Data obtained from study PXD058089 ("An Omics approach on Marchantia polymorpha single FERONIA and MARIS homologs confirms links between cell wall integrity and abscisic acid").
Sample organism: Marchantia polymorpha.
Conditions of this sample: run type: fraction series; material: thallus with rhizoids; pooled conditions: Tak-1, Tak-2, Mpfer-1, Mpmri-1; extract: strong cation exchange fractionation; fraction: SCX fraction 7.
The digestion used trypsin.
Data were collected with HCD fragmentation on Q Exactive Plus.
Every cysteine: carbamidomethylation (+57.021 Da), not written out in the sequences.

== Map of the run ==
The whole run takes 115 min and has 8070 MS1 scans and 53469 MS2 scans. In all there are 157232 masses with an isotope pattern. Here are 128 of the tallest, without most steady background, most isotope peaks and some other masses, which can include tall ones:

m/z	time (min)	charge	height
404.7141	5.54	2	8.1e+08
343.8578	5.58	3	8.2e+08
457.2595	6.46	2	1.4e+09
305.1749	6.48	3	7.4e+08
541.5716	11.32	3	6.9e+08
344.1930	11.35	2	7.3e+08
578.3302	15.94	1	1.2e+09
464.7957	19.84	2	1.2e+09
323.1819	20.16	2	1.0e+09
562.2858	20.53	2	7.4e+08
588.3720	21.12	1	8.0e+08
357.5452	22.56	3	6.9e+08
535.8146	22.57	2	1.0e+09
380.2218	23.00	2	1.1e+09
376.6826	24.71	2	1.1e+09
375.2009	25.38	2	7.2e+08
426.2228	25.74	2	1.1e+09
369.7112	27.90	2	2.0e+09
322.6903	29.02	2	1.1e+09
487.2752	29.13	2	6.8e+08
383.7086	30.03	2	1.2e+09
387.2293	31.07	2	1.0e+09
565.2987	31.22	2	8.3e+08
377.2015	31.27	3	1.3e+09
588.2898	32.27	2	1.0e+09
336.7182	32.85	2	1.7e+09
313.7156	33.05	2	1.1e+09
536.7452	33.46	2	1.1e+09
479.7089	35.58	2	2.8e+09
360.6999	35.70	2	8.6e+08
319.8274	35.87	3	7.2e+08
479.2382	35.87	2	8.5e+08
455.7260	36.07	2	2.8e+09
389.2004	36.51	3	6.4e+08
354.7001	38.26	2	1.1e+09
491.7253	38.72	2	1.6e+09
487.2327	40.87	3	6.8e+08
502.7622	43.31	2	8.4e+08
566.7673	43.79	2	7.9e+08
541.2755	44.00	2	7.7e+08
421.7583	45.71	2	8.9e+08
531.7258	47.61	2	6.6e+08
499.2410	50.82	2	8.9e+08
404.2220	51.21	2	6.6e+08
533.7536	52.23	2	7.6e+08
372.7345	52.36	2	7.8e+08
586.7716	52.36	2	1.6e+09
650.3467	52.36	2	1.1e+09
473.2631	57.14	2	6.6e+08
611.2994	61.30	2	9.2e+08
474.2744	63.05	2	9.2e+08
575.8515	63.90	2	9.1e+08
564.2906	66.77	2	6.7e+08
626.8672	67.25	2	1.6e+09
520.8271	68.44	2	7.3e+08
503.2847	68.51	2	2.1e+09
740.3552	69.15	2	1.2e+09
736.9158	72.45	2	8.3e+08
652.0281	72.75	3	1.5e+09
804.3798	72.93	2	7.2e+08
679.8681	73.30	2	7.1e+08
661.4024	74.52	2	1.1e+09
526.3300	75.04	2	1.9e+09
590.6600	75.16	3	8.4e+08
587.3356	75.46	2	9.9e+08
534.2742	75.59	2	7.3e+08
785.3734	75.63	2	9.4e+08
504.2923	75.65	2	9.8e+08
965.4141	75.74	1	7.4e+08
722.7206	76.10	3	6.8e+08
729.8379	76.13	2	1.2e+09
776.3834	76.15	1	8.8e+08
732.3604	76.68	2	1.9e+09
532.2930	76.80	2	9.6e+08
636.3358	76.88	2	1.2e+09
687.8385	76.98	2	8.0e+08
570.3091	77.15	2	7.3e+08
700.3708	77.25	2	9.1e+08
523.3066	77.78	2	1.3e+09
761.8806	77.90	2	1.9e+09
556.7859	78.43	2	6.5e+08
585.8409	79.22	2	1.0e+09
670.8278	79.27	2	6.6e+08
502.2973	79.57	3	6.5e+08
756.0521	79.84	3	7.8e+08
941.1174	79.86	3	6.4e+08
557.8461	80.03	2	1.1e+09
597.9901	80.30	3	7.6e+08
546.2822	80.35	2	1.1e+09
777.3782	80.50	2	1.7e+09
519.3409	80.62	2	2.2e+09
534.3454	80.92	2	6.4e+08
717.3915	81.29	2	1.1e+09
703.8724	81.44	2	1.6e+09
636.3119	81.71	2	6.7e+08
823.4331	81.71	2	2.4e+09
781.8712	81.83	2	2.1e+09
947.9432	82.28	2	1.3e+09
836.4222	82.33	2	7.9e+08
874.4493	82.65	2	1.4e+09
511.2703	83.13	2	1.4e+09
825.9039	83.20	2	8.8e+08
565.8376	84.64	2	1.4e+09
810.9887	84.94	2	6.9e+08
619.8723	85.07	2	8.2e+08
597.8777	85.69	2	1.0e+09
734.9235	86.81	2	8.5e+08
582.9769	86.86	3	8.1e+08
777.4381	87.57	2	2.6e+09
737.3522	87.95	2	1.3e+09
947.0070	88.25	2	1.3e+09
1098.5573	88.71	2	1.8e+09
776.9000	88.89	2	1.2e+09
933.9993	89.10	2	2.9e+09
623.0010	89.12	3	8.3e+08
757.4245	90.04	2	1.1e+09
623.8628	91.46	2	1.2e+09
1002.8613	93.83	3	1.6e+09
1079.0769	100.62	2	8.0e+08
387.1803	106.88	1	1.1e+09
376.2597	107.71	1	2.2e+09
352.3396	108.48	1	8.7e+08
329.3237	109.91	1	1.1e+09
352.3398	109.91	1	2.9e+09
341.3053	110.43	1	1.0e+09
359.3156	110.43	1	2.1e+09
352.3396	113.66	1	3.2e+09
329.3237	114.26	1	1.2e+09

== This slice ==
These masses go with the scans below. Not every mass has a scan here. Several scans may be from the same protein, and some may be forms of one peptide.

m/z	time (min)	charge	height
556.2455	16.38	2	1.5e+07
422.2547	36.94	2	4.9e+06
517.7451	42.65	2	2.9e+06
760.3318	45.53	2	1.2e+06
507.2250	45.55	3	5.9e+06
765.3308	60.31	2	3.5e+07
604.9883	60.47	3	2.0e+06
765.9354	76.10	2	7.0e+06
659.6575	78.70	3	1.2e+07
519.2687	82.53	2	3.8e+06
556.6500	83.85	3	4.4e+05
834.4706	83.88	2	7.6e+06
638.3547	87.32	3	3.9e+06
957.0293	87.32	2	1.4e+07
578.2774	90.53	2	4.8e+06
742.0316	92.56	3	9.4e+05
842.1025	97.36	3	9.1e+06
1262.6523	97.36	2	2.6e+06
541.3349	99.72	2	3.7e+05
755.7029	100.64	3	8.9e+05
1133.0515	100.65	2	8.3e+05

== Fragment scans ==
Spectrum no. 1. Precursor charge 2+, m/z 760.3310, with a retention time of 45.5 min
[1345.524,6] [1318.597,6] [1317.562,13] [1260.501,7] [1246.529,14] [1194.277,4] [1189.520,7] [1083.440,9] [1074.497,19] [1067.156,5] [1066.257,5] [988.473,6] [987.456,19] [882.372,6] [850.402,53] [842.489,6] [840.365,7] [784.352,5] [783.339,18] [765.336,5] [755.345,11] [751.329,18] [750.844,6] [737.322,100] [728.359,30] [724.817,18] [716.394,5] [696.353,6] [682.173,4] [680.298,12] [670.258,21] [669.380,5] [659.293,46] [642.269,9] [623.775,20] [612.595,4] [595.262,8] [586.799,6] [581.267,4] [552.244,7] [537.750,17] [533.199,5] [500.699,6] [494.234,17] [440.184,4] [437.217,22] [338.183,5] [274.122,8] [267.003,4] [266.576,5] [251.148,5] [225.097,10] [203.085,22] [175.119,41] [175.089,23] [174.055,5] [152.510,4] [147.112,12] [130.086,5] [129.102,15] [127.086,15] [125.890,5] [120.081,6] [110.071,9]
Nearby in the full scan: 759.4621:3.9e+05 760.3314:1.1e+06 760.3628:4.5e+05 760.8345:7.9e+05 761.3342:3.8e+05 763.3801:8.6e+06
Leading candidate: AMAGDSHLGGADFDR
Reliability: 0.99
Protein: Uncharacterized protein (AXG93_868s1390, A0A176VLX2)
Peak assignments:
175.119  y1 +R
437.217  y3 +FD
552.244  y4 +D
680.298  y6 +GA
737.322  y7 +G
850.402  y8 +L
987.456  y9 +H
494.234  y9^2
1074.497  y10 +S
537.750  y10^2
1189.520  y11 +D
595.262  y11^2
1246.529  y12 +G
623.775  y12^2
1317.562  y13 +A
659.293  y13^2
724.817  y14^2 +M
203.085  b2 +AM
274.122  b3 +A
533.199  b6 +GDS
670.258  b7 +H
783.339  b8 +L
840.365  b9 +G
1083.440  b12 +GAD
1345.524  b14 +FD
765.336  b8-H2O
175.089  a2
642.269  a7
755.345  a8
751.329  precursor-H2O^2
225.097  internal SH
251.148  internal HL
338.183  internal SHL
110.071  immonium H
120.081  immonium F

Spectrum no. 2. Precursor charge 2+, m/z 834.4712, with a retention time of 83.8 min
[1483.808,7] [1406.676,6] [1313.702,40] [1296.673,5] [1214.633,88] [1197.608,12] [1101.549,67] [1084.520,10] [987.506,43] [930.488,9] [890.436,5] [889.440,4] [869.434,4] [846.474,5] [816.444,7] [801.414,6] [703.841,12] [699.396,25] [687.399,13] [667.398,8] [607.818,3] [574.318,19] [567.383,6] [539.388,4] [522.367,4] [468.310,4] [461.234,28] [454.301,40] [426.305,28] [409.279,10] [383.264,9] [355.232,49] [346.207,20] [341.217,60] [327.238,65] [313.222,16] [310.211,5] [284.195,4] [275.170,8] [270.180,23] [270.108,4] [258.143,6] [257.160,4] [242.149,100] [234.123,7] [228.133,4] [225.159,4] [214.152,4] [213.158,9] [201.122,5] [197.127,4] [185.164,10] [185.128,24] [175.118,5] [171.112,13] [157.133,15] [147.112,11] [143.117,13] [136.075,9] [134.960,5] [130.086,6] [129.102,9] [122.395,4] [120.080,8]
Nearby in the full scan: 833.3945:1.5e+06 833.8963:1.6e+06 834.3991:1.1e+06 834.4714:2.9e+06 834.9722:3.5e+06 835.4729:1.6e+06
Leading candidate: IAGLVLNGNELLDAQK
Reliability: 0.99
Protein: Nuclear pore protein (AXG93_4360s1360, A0A176W2U5)
Peak assignments:
147.112  y1 +K
275.170  y2 +Q
346.207  y3 +A
461.234  y4 +D
574.318  y5 +L
687.399  y6 +L
816.444  y7 +E
930.488  y8 +N
987.506  y9 +G
1101.549  y10 +N
1214.633  y11 +L
607.818  y11^2
1313.702  y12 +V
1483.808  y14 +GL
185.128  b2 +IA
242.149  b3 +G
355.232  b4 +L
454.301  b5 +V
567.383  b6 +L
129.102  y1-H2O
130.086  y1-NH3
257.160  y2-H2O
258.143  y2-NH3
1084.520  y10-NH3
1197.608  y11-NH3
1296.673  y12-NH3
157.133  a2
214.152  a3
327.238  a4
426.305  a5
539.388  a6
143.117  internal GL-CO
171.112  internal GL
185.164  internal LV-CO
213.158  internal LV
228.133  internal LN
270.180  internal GLV
341.217  internal AGLV
383.264  internal GLVL

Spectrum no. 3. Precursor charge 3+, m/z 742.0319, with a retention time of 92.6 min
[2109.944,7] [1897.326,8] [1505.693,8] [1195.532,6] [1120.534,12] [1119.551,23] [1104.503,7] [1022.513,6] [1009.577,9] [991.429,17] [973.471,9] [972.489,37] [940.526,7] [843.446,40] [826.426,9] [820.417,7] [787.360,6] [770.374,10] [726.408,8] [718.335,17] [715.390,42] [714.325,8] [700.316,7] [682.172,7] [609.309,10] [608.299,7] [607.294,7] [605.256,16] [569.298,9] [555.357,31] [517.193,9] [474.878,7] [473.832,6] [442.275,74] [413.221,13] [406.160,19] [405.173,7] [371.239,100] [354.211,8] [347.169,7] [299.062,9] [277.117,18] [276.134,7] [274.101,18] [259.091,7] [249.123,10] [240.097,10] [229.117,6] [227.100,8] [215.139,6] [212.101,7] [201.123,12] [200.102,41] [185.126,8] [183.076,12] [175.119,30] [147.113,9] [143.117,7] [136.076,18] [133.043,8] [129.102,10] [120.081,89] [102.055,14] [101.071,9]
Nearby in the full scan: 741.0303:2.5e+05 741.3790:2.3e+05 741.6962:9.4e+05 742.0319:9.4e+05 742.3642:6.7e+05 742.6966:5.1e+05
Leading candidate: AQFEEISADLFEQCLAPVR as its M+1 isotope
Reliability: 0.99
Protein: Uncharacterized protein (AXG93_868s1390, A0A176VLX2)
Peak assignments:
175.119  y1 +R
371.239  y3 +PV
442.275  y4 +A
555.357  y5 +L
715.390  y6 +C
843.446  y7 +Q
972.489  y8 +E
1119.551  y9 +F
200.102  b2 +AQ
347.169  b3 +F
605.256  b5 +EE
718.335  b6 +I
991.429  b9 +SAD
1104.503  b10 +L
354.211  y3-NH3
826.426  y7-NH3
183.076  b2-NH3
700.316  b6-H2O
787.360  b7-H2O
185.126  internal LA
201.123  internal IS
229.117  internal DL
249.123  internal FE-CO
259.091  internal EE
274.101  internal SAD
276.134  internal QF
277.117  internal FE
405.173  internal QFE
406.160  internal FEE
101.071  immonium Q
102.055  immonium E
120.081  immonium F
133.043  immonium C(cam)

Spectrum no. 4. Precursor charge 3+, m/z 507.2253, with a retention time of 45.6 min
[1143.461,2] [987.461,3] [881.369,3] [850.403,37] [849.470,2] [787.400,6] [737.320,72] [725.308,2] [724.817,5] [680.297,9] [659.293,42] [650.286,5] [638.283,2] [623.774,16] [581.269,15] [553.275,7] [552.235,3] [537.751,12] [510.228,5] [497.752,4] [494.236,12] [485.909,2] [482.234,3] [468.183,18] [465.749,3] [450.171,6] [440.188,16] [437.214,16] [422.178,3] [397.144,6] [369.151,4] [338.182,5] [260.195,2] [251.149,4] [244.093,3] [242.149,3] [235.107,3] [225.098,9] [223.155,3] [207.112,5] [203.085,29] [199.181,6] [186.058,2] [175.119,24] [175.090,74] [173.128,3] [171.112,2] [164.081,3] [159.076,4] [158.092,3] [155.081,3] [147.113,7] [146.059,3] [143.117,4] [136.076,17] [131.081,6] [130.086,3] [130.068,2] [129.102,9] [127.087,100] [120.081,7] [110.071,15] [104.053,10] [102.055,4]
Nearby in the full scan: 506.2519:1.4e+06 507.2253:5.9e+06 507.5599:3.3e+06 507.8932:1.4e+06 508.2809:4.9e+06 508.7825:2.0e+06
Same neutral mass as scan 1, at another charge and at about the same time. The peaks in common include scan 1's y7, y8, y9, y9^2, y10^2, y12^2, y13^2 and y14^2.
Leading candidate: AMAGDSHLGGADFDR
Reliability: 0.99
Protein: Uncharacterized protein (AXG93_868s1390, A0A176VLX2)
Peak assignments:
175.119  y1 +R
437.214  y3 +FD
552.235  y4 +D
680.297  y6 +GA
737.320  y7 +G
850.403  y8 +L
987.461  y9 +H
494.236  y9^2
537.751  y10^2 +S
623.774  y12^2 +GD
659.293  y13^2 +A
724.817  y14^2 +M
203.085  b2 +AM
158.092  y1-NH3
650.286  y13-H2O^2
440.188  b10-H2O^2
175.090  a2
143.117  internal LG-CO
171.112  internal LG
223.155  internal HL-CO
225.098  internal SH
244.093  internal AGD
251.149  internal HL
338.182  internal SHL
397.144  internal GDSH
104.053  immonium M
110.071  immonium H
120.081  immonium F

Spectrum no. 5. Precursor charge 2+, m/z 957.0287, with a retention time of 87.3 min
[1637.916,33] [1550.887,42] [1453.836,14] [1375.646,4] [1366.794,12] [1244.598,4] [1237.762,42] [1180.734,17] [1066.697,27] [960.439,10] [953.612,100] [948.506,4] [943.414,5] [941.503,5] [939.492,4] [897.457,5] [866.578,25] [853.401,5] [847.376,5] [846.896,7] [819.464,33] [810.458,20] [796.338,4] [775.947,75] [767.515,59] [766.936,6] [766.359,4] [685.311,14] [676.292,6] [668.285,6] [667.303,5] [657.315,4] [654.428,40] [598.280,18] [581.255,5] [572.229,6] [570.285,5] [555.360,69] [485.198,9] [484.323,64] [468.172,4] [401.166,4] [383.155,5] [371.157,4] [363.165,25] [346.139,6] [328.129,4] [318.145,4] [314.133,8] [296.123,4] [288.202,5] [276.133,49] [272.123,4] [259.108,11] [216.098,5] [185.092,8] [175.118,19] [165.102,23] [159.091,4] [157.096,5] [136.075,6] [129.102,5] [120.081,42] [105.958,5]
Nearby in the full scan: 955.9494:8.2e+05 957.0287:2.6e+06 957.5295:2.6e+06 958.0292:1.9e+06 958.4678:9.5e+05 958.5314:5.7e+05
Leading candidate: FQSPSEGNISVIVAPVLR
Reliability: 0.99
Protein: PsbP C-terminal domain-containing protein (AXG93_4689s1060, A0A176WLW7)
Peak assignments:
175.118  y1 +R
288.202  y2 +L
484.323  y4 +PV
555.360  y5 +A
654.428  y6 +V
767.515  y7 +I
866.578  y8 +V
953.612  y9 +S
1066.697  y10 +I
1180.734  y11 +N
1237.762  y12 +G
1366.794  y13 +E
1453.836  y14 +S
1550.887  y15 +P
775.947  y15^2
1637.916  y16 +S
819.464  y16^2
276.133  b2 +FQ
363.165  b3 +S
676.292  b6 +PSE
960.439  b9 +GNI
766.936  y15-H2O^2
810.458  y16-H2O^2
259.108  b2-NH3
346.139  b3-NH3
943.414  b9-NH3
948.506  precursor-NH3^2
157.096  internal SP-CO
185.092  internal SP
216.098  internal QS
272.123  internal SPS
296.123  internal PSE-H2O
314.133  internal PSE
371.157  internal PSEG
401.166  internal SPSE
485.198  internal PSEGN
598.280  internal PSEGNI
120.081  immonium F

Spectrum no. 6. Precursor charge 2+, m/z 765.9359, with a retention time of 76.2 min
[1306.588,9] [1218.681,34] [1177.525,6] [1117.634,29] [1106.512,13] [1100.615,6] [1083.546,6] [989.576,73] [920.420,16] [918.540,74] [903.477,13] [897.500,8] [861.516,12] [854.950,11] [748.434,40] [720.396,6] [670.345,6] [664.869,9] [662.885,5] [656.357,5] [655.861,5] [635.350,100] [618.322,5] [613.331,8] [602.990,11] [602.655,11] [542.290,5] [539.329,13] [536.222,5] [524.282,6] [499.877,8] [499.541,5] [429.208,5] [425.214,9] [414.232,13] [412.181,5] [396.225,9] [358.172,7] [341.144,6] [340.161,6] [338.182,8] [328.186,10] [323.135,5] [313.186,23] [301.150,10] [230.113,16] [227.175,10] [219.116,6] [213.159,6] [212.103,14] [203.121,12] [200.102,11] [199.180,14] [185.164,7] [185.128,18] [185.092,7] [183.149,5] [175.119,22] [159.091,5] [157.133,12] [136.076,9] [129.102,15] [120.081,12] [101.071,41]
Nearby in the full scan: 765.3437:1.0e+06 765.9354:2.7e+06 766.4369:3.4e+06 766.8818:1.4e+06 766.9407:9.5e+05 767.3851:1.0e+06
Leading candidate: LAQTQAGIIPISYR
Reliability: 0.99
Protein: Expansin (AXG93_2960s1120, A0A176W944)
Peak assignments:
175.119  y1 +R
338.182  y2 +Y
425.214  y3 +S
635.350  y5 +PI
748.434  y6 +I
861.516  y7 +I
918.540  y8 +G
989.576  y9 +A
1117.634  y10 +Q
1218.681  y11 +T
185.128  b2 +LA
313.186  b3 +Q
414.232  b4 +T
542.290  b5 +Q
613.331  b6 +A
670.345  b7 +G
618.322  y5-NH3
1100.615  y10-NH3
664.869  y12-H2O^2
396.225  b4-H2O
524.282  b5-H2O
157.133  a2
199.180  internal II-CO
200.102  internal AQ
212.103  internal QT-H2O
227.175  internal II
230.113  internal QT
301.150  internal AQT
340.161  internal QTQ-H2O
358.172  internal QTQ
429.208  internal AQTQ
101.071  immonium Q
136.076  immonium Y

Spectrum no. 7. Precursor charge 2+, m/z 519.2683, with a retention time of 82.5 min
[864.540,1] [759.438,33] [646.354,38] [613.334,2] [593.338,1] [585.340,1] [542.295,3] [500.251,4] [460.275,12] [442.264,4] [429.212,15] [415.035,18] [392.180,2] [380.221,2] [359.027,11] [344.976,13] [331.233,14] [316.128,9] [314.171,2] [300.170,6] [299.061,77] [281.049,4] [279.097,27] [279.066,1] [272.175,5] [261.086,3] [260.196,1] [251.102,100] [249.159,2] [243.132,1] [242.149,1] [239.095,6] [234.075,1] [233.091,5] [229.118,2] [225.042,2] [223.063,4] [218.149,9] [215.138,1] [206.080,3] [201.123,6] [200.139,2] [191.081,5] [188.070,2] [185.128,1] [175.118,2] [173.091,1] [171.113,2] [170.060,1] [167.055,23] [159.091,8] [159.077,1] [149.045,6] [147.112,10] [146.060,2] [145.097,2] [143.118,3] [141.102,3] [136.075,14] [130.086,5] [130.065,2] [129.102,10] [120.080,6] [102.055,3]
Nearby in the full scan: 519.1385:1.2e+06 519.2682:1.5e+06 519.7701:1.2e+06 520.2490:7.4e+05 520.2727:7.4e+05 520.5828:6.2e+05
Leading candidate: DYLWELAK
Reliability: 0.99
Protein: Lipoxygenase (AXG93_1847s1470, A0A176VGX1)
Peak assignments:
147.112  y1 +K
218.149  y2 +A
331.233  y3 +L
460.275  y4 +E
646.354  y5 +W
759.438  y6 +L
380.221  y6^2
279.097  b2 +DY
392.180  b3 +L
129.102  y1-H2O
130.086  y1-NH3
200.139  y2-H2O
201.123  y2-NH3
442.264  y4-H2O
261.086  b2-H2O
251.102  a2
185.128  internal LA
215.138  internal EL-CO
243.132  internal EL
272.175  internal LW-CO
300.170  internal LW
314.171  internal ELA
316.128  internal WE
429.212  internal LWE
500.251  internal WELA
542.295  internal LWEL
102.055  immonium E
136.075  immonium Y
159.091  immonium W

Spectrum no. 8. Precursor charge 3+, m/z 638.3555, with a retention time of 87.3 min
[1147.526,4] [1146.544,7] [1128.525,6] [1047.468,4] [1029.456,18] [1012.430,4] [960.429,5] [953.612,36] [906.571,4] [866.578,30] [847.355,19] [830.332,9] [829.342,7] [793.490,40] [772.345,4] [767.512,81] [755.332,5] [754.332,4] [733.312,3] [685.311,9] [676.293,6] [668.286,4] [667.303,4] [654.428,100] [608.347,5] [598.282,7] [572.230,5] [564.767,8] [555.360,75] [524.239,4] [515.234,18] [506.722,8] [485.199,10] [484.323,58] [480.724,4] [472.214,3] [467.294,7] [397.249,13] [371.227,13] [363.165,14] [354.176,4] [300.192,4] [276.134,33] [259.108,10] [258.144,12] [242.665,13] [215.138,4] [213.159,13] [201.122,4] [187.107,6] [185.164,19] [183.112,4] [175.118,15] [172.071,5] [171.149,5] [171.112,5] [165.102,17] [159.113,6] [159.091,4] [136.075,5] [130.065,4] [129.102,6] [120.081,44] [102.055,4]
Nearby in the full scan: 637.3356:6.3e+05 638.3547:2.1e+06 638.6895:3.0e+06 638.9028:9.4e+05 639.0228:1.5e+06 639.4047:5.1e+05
The same neutral mass as scan 5, at another charge and at about the same time. Recurring here: scan 5's b6, y1, y4, y5, y6, y7, y8 and y9.
Leading candidate: FQSPSEGNISVIVAPVLR
Reliability: 0.99
Protein: PsbP C-terminal domain-containing protein (AXG93_4689s1060, A0A176WLW7)
Peak assignments:
175.118  y1 +R
484.323  y4 +PVL
242.665  y4^2
555.360  y5 +A
654.428  y6 +V
767.512  y7 +I
866.578  y8 +V
953.612  y9 +S
276.134  b2 +FQ
363.165  b3 +S
676.293  b6 +PSE
733.312  b7 +G
847.355  b8 +N
1047.468  b10 +IS
1146.544  b11 +V
467.294  y4-NH3
259.108  b2-NH3
829.342  b8-H2O
830.332  b8-NH3
1029.456  b10-H2O
1128.525  b11-H2O
159.113  internal SV-CO
171.112  internal VA
172.071  internal GN
183.112  internal IS-H2O
185.164  internal VI-CO
187.107  internal SV
201.122  internal IS
213.159  internal VI
300.192  internal ISV
485.199  internal PSEGN
598.282  internal PSEGNI
102.055  immonium E
120.081  immonium F
Likely interfering peptide: SGLLLPPTPILR [z=2] - b3 258.144, b4 371.227, y7 793.490, y8 906.571

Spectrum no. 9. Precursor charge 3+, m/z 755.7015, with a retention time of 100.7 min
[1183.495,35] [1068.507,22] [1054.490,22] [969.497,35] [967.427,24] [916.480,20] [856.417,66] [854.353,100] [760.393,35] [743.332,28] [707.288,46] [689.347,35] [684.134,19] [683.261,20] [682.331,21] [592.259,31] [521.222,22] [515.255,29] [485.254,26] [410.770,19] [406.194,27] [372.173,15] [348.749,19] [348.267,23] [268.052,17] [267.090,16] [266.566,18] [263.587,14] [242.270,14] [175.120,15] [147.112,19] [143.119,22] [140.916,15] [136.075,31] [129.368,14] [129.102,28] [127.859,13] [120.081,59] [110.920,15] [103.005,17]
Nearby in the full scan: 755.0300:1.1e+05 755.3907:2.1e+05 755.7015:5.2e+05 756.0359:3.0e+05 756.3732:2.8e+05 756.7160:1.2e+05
Leading candidate: TPADNPFILLDTIFDADGSDK
Reliability: 0.99
Protein: Lipoxygenase (AXG93_1847s1470, A0A176VGX1)
Peak assignments:
147.112  y1 +K
406.194  y4 +GSD
521.222  y5 +D
592.259  y6 +A
707.288  y7 +D
854.353  y8 +F
967.427  y9 +I
1183.495  y11 +DT
743.332  b7
856.417  b8 +I
969.497  b9 +L
129.102  y1-H2O
120.081  immonium F

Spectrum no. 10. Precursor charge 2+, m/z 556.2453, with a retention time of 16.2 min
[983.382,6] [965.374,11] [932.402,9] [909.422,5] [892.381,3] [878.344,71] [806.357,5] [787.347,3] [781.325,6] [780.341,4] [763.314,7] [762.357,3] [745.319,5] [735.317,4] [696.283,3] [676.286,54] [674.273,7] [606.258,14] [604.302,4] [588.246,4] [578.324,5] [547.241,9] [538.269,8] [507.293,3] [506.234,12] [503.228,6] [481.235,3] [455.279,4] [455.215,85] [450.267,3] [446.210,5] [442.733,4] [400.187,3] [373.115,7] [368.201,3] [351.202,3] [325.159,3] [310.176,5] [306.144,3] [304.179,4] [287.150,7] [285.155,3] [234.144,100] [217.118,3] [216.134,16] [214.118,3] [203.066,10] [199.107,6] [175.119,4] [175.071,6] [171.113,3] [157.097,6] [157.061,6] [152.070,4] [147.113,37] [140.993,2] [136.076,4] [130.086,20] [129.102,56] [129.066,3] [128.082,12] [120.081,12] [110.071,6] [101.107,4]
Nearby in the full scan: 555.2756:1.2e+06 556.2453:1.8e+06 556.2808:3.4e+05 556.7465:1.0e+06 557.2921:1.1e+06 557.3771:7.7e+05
Leading candidate: unidentified

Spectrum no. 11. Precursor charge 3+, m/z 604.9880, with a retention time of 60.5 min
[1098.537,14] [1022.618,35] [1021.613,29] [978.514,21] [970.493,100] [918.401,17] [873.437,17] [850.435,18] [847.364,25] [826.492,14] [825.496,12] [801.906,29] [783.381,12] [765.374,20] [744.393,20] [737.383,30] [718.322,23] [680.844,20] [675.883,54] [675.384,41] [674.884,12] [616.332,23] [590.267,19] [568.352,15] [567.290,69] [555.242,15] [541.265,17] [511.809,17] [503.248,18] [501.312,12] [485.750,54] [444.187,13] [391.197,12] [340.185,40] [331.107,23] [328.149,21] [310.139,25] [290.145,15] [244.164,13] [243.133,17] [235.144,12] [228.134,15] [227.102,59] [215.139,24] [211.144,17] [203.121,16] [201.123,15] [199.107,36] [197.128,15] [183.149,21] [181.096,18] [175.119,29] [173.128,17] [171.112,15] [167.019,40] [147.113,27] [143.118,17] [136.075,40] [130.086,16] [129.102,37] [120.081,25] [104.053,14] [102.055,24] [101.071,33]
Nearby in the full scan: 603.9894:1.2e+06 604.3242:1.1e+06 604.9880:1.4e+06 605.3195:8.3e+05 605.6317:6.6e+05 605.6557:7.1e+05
Leading candidate: LPEIYVQPEQDRPTK
Reliability: 0.99
Protein: Fe2OG dioxygenase domain-containing protein (AXG93_1860s1390, A0A176VEK7)
Peak assignments:
147.113  y1 +K
501.312  y4 +RPT
744.393  y6 +QD
873.437  y7 +E
970.493  y8 +P
485.750  y8^2
680.844  y11^2 +YVQ
737.383  y12^2 +I
801.906  y13^2 +E
850.435  y14^2 +P
567.290  y14^3
211.144  b2 +LP
340.185  b3 +E
616.332  b5 +IY
129.102  y1-H2O
130.086  y1-NH3
541.265  y9-NH3^2
183.149  a2
391.197  internal YVQ
503.248  internal PEIY
101.071  immonium Q
102.055  immonium E
136.075  immonium Y

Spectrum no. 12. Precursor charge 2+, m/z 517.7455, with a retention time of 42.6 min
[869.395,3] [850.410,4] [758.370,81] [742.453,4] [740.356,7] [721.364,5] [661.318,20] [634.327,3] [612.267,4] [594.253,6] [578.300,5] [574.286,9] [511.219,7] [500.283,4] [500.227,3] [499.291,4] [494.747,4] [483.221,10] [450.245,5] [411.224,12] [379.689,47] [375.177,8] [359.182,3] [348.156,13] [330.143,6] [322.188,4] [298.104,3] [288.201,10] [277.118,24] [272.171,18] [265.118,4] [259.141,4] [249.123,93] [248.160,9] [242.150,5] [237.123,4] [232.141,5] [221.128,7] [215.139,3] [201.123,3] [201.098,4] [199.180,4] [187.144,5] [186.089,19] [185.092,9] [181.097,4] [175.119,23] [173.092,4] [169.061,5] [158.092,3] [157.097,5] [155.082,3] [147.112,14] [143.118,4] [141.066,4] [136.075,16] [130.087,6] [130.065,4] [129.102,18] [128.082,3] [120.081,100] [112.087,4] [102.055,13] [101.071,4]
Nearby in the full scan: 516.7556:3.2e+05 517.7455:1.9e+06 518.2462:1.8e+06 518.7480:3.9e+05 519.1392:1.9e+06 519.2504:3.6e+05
Leading candidate: FEPSYYTK
Reliability: 0.99
Protein: Nuclear pore protein (AXG93_4360s1360, A0A176W2U5)
Peak assignments:
147.112  y1 +K
248.160  y2 +T
411.224  y3 +Y
574.286  y4 +Y
661.318  y5 +S
758.370  y6 +P
379.689  y6^2
277.118  b2 +FE
129.102  y1-H2O
130.087  y1-NH3
740.356  y6-H2O
869.395  y7-H2O
249.123  a2
157.097  internal PS-CO
185.092  internal PS
237.123  internal YT-CO
265.118  internal YT
330.143  internal PSY-H2O
348.156  internal PSY
511.219  internal PSYY
612.267  internal PSYYT
102.055  immonium E
120.081  immonium F
136.075  immonium Y

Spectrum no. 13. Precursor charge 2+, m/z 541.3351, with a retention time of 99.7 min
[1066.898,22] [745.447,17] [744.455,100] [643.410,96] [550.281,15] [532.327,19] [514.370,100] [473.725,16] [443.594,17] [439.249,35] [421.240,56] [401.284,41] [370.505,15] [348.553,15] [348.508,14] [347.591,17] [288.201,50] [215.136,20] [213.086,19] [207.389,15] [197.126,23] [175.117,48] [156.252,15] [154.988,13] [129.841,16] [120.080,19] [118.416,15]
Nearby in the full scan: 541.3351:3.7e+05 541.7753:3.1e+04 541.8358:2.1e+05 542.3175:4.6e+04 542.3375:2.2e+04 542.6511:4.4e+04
Leading candidate: [-17.0265]-QLLTELLLR
Reliability: 0.99
Protein: Nuclear pore protein (AXG93_4360s1360, A0A176W2U5)
Peak assignments:
175.117  y1 +R
288.201  y2 +L
401.284  y3 +L
514.370  y4 +L
643.410  y5 +E
744.455  y6 +T
439.249  b4
421.240  b4-H2O
550.281  b5-H2O
197.126  a2
532.327  precursor-H2O^2
215.136  internal LT

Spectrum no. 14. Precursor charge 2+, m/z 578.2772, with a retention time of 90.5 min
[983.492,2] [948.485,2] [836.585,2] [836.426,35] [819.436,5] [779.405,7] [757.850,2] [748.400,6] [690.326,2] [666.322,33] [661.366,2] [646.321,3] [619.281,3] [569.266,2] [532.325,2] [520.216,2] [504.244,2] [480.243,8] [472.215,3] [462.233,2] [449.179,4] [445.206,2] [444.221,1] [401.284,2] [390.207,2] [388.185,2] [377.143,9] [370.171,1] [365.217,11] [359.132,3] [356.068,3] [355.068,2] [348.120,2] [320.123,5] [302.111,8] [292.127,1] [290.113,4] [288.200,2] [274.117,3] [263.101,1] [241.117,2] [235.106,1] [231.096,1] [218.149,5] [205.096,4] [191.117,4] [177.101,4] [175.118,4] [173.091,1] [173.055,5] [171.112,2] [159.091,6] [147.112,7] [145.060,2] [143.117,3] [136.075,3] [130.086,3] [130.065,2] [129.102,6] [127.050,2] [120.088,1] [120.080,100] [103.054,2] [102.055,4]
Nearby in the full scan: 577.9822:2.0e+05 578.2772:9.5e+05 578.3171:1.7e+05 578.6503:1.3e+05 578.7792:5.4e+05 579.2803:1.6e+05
Leading candidate: DGFGIWDFAK
Reliability: 0.99
Protein: SMP-30/Gluconolactonase/LRE-like region domain-containing protein (AXG93_4751s1120, A0A176VF38)
Peak assignments:
147.112  y1 +K
218.149  y2 +A
365.217  y3 +F
480.243  y4 +D
666.322  y5 +W
779.405  y6 +I
390.207  y6^2
836.426  y7 +G
983.492  y8 +F
173.055  b2 +DG
320.123  b3 +F
377.143  b4 +G
129.102  y1-H2O
130.086  y1-NH3
462.233  y4-H2O
302.111  b3-H2O
359.132  b4-H2O
472.215  b5-H2O
145.060  a2
292.127  a3
569.266  precursor-H2O^2
143.117  internal GI-CO
171.112  internal GI
177.101  internal GF-CO
205.096  internal GF
235.106  internal DF-CO
263.101  internal DF
449.179  internal WDF
520.216  internal WDFA
120.080  immonium F
159.091  immonium W
Likely interfering peptide: QAVLLSATEASEMILR [z=3] - y1 175.118, y2 288.200, y3 401.284, y4 532.325, y5 661.366, y6 748.400, y7 819.436

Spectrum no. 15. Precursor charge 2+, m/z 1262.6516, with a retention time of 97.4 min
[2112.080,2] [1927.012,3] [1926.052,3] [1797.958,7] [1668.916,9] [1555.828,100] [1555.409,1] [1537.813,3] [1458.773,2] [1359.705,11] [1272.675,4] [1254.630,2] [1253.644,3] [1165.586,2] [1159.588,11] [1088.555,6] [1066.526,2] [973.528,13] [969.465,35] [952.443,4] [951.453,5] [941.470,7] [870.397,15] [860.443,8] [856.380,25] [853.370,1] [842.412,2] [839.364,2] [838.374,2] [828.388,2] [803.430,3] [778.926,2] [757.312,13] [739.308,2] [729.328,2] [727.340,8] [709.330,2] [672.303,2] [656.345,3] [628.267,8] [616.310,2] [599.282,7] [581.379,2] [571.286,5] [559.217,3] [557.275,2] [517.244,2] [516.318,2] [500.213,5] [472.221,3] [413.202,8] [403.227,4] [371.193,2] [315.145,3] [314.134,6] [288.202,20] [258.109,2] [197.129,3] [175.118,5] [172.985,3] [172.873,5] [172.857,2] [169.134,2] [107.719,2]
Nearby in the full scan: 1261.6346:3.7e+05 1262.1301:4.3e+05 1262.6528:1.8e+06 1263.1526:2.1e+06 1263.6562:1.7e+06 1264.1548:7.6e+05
Leading candidate: VPTDWQEIPVSIADLGGTEIDLR
Reliability: 0.99
Protein: PsbP C-terminal domain-containing protein (AXG93_4689s1060, A0A176WLW7)
Peak assignments:
175.118  y1 +R
288.202  y2 +L
403.227  y3 +D
516.318  y4 +I
803.430  y7 +GTE
860.443  y8 +G
973.528  y9 +L
1088.555  y10 +D
1159.588  y11 +A
1272.675  y12 +I
1359.705  y13 +S
1458.773  y14 +V
1555.828  y15 +P
1668.916  y16 +I
1797.958  y17 +E
2112.080  y19 +WQ
197.129  b2 +VP
413.202  b4 +TD
599.282  b5 +W
727.340  b6 +Q
856.380  b7 +E
969.465  b8 +I
1066.526  b9 +P
1165.586  b10 +V
571.286  y11-H2O^2
1537.813  y15-H2O
709.330  b6-H2O
838.374  b7-H2O
839.364  b7-NH3
951.453  b8-H2O
952.443  b8-NH3
169.134  a2
828.388  a7
941.470  a8
1253.644  precursor-H2O^2
258.109  internal QE
314.134  internal PTD
315.145  internal WQ
371.193  internal QEI
500.213  internal PTDW
559.217  internal DWQE
628.267  internal PTDWQ
757.312  internal PTDWQE

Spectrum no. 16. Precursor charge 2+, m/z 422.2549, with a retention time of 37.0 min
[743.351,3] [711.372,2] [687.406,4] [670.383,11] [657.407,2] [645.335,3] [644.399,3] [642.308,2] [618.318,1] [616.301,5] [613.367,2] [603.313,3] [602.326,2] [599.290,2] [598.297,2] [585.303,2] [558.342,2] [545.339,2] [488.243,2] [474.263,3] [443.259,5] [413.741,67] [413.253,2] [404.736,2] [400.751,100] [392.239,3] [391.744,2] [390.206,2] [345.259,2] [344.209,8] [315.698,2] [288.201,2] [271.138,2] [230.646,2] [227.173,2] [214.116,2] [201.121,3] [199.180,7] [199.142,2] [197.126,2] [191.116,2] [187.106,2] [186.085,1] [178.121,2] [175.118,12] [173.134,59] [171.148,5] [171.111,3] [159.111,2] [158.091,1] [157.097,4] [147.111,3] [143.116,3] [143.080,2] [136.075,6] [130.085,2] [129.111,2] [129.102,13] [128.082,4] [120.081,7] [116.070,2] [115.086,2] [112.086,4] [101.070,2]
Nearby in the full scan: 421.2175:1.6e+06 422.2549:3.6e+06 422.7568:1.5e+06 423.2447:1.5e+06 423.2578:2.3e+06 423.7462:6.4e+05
Leading candidate: no confident match

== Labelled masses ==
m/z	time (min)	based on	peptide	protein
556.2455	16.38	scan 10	unknown	-
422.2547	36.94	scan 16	unknown	-
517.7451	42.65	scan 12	FEPSYYTK	Nuclear pore protein (A0A176W2U5)
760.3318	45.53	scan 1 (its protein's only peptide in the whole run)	AMAGDSHLGGADFDR	Uncharacterized protein (A0A176VLX2) (rests on one peptide)
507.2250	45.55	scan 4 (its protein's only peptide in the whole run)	AMAGDSHLGGADFDR	Uncharacterized protein (A0A176VLX2) (rests on one peptide)
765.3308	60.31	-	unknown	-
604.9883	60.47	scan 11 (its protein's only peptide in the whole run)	LPEIYVQPEQDRPTK	Fe2OG dioxygenase domain-containing protein (A0A176VEK7) (rests on one peptide)
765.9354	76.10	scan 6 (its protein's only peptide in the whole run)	LAQTQAGIIPISYR	Expansin (A0A176W944) (rests on one peptide)
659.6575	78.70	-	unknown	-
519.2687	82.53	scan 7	DYLWELAK	Lipoxygenase (A0A176VGX1)
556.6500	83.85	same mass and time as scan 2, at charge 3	IAGLVLNGNELLDAQK	Nuclear pore protein (A0A176W2U5)
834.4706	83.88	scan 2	IAGLVLNGNELLDAQK	Nuclear pore protein (A0A176W2U5)
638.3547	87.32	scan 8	FQSPSEGNISVIVAPVLR	PsbP C-terminal domain-containing protein (A0A176WLW7)
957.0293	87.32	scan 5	FQSPSEGNISVIVAPVLR	PsbP C-terminal domain-containing protein (A0A176WLW7)
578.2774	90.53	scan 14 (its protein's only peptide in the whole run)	DGFGIWDFAK	SMP-30/Gluconolactonase/LRE-like region domain-containing protein (A0A176VF38) (rests on one peptide)
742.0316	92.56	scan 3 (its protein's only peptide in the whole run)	AQFEEISADLFEQCLAPVR as its M+1 isotope	Uncharacterized protein (A0A176VLX2) (rests on one peptide)
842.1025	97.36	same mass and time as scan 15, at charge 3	VPTDWQEIPVSIADLGGTEIDLR	PsbP C-terminal domain-containing protein (A0A176WLW7)
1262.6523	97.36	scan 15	VPTDWQEIPVSIADLGGTEIDLR	PsbP C-terminal domain-containing protein (A0A176WLW7)
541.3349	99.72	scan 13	[-17.0265]-QLLTELLLR	Nuclear pore protein (A0A176W2U5)
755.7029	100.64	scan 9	TPADNPFILLDTIFDADGSDK	Lipoxygenase (A0A176VGX1)
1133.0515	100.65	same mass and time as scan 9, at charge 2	TPADNPFILLDTIFDADGSDK	Lipoxygenase (A0A176VGX1)

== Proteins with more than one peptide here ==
- Scans 1, 3 and 4: 2 peptides of Uncharacterized protein (AXG93_868s1390, A0A176VLX2). These scans cover residues 292-306 and 371-389 of its 626 residues.
- Scans 2, 12 and 13: 3 peptides of Nuclear pore protein (AXG93_4360s1360, A0A176W2U5). These scans cover residues 490-497, 623-631 and 719-734 of its 897 residues.
- Scans 5, 8 and 15: 2 peptides of PsbP C-terminal domain-containing protein (AXG93_4689s1060, A0A176WLW7). These scans cover residues 134-174 of its 275 residues.
- Scans 7 and 9: 2 peptides of Lipoxygenase (AXG93_1847s1470, A0A176VGX1). These scans cover residues 350-370 and 529-536 of its 892 residues.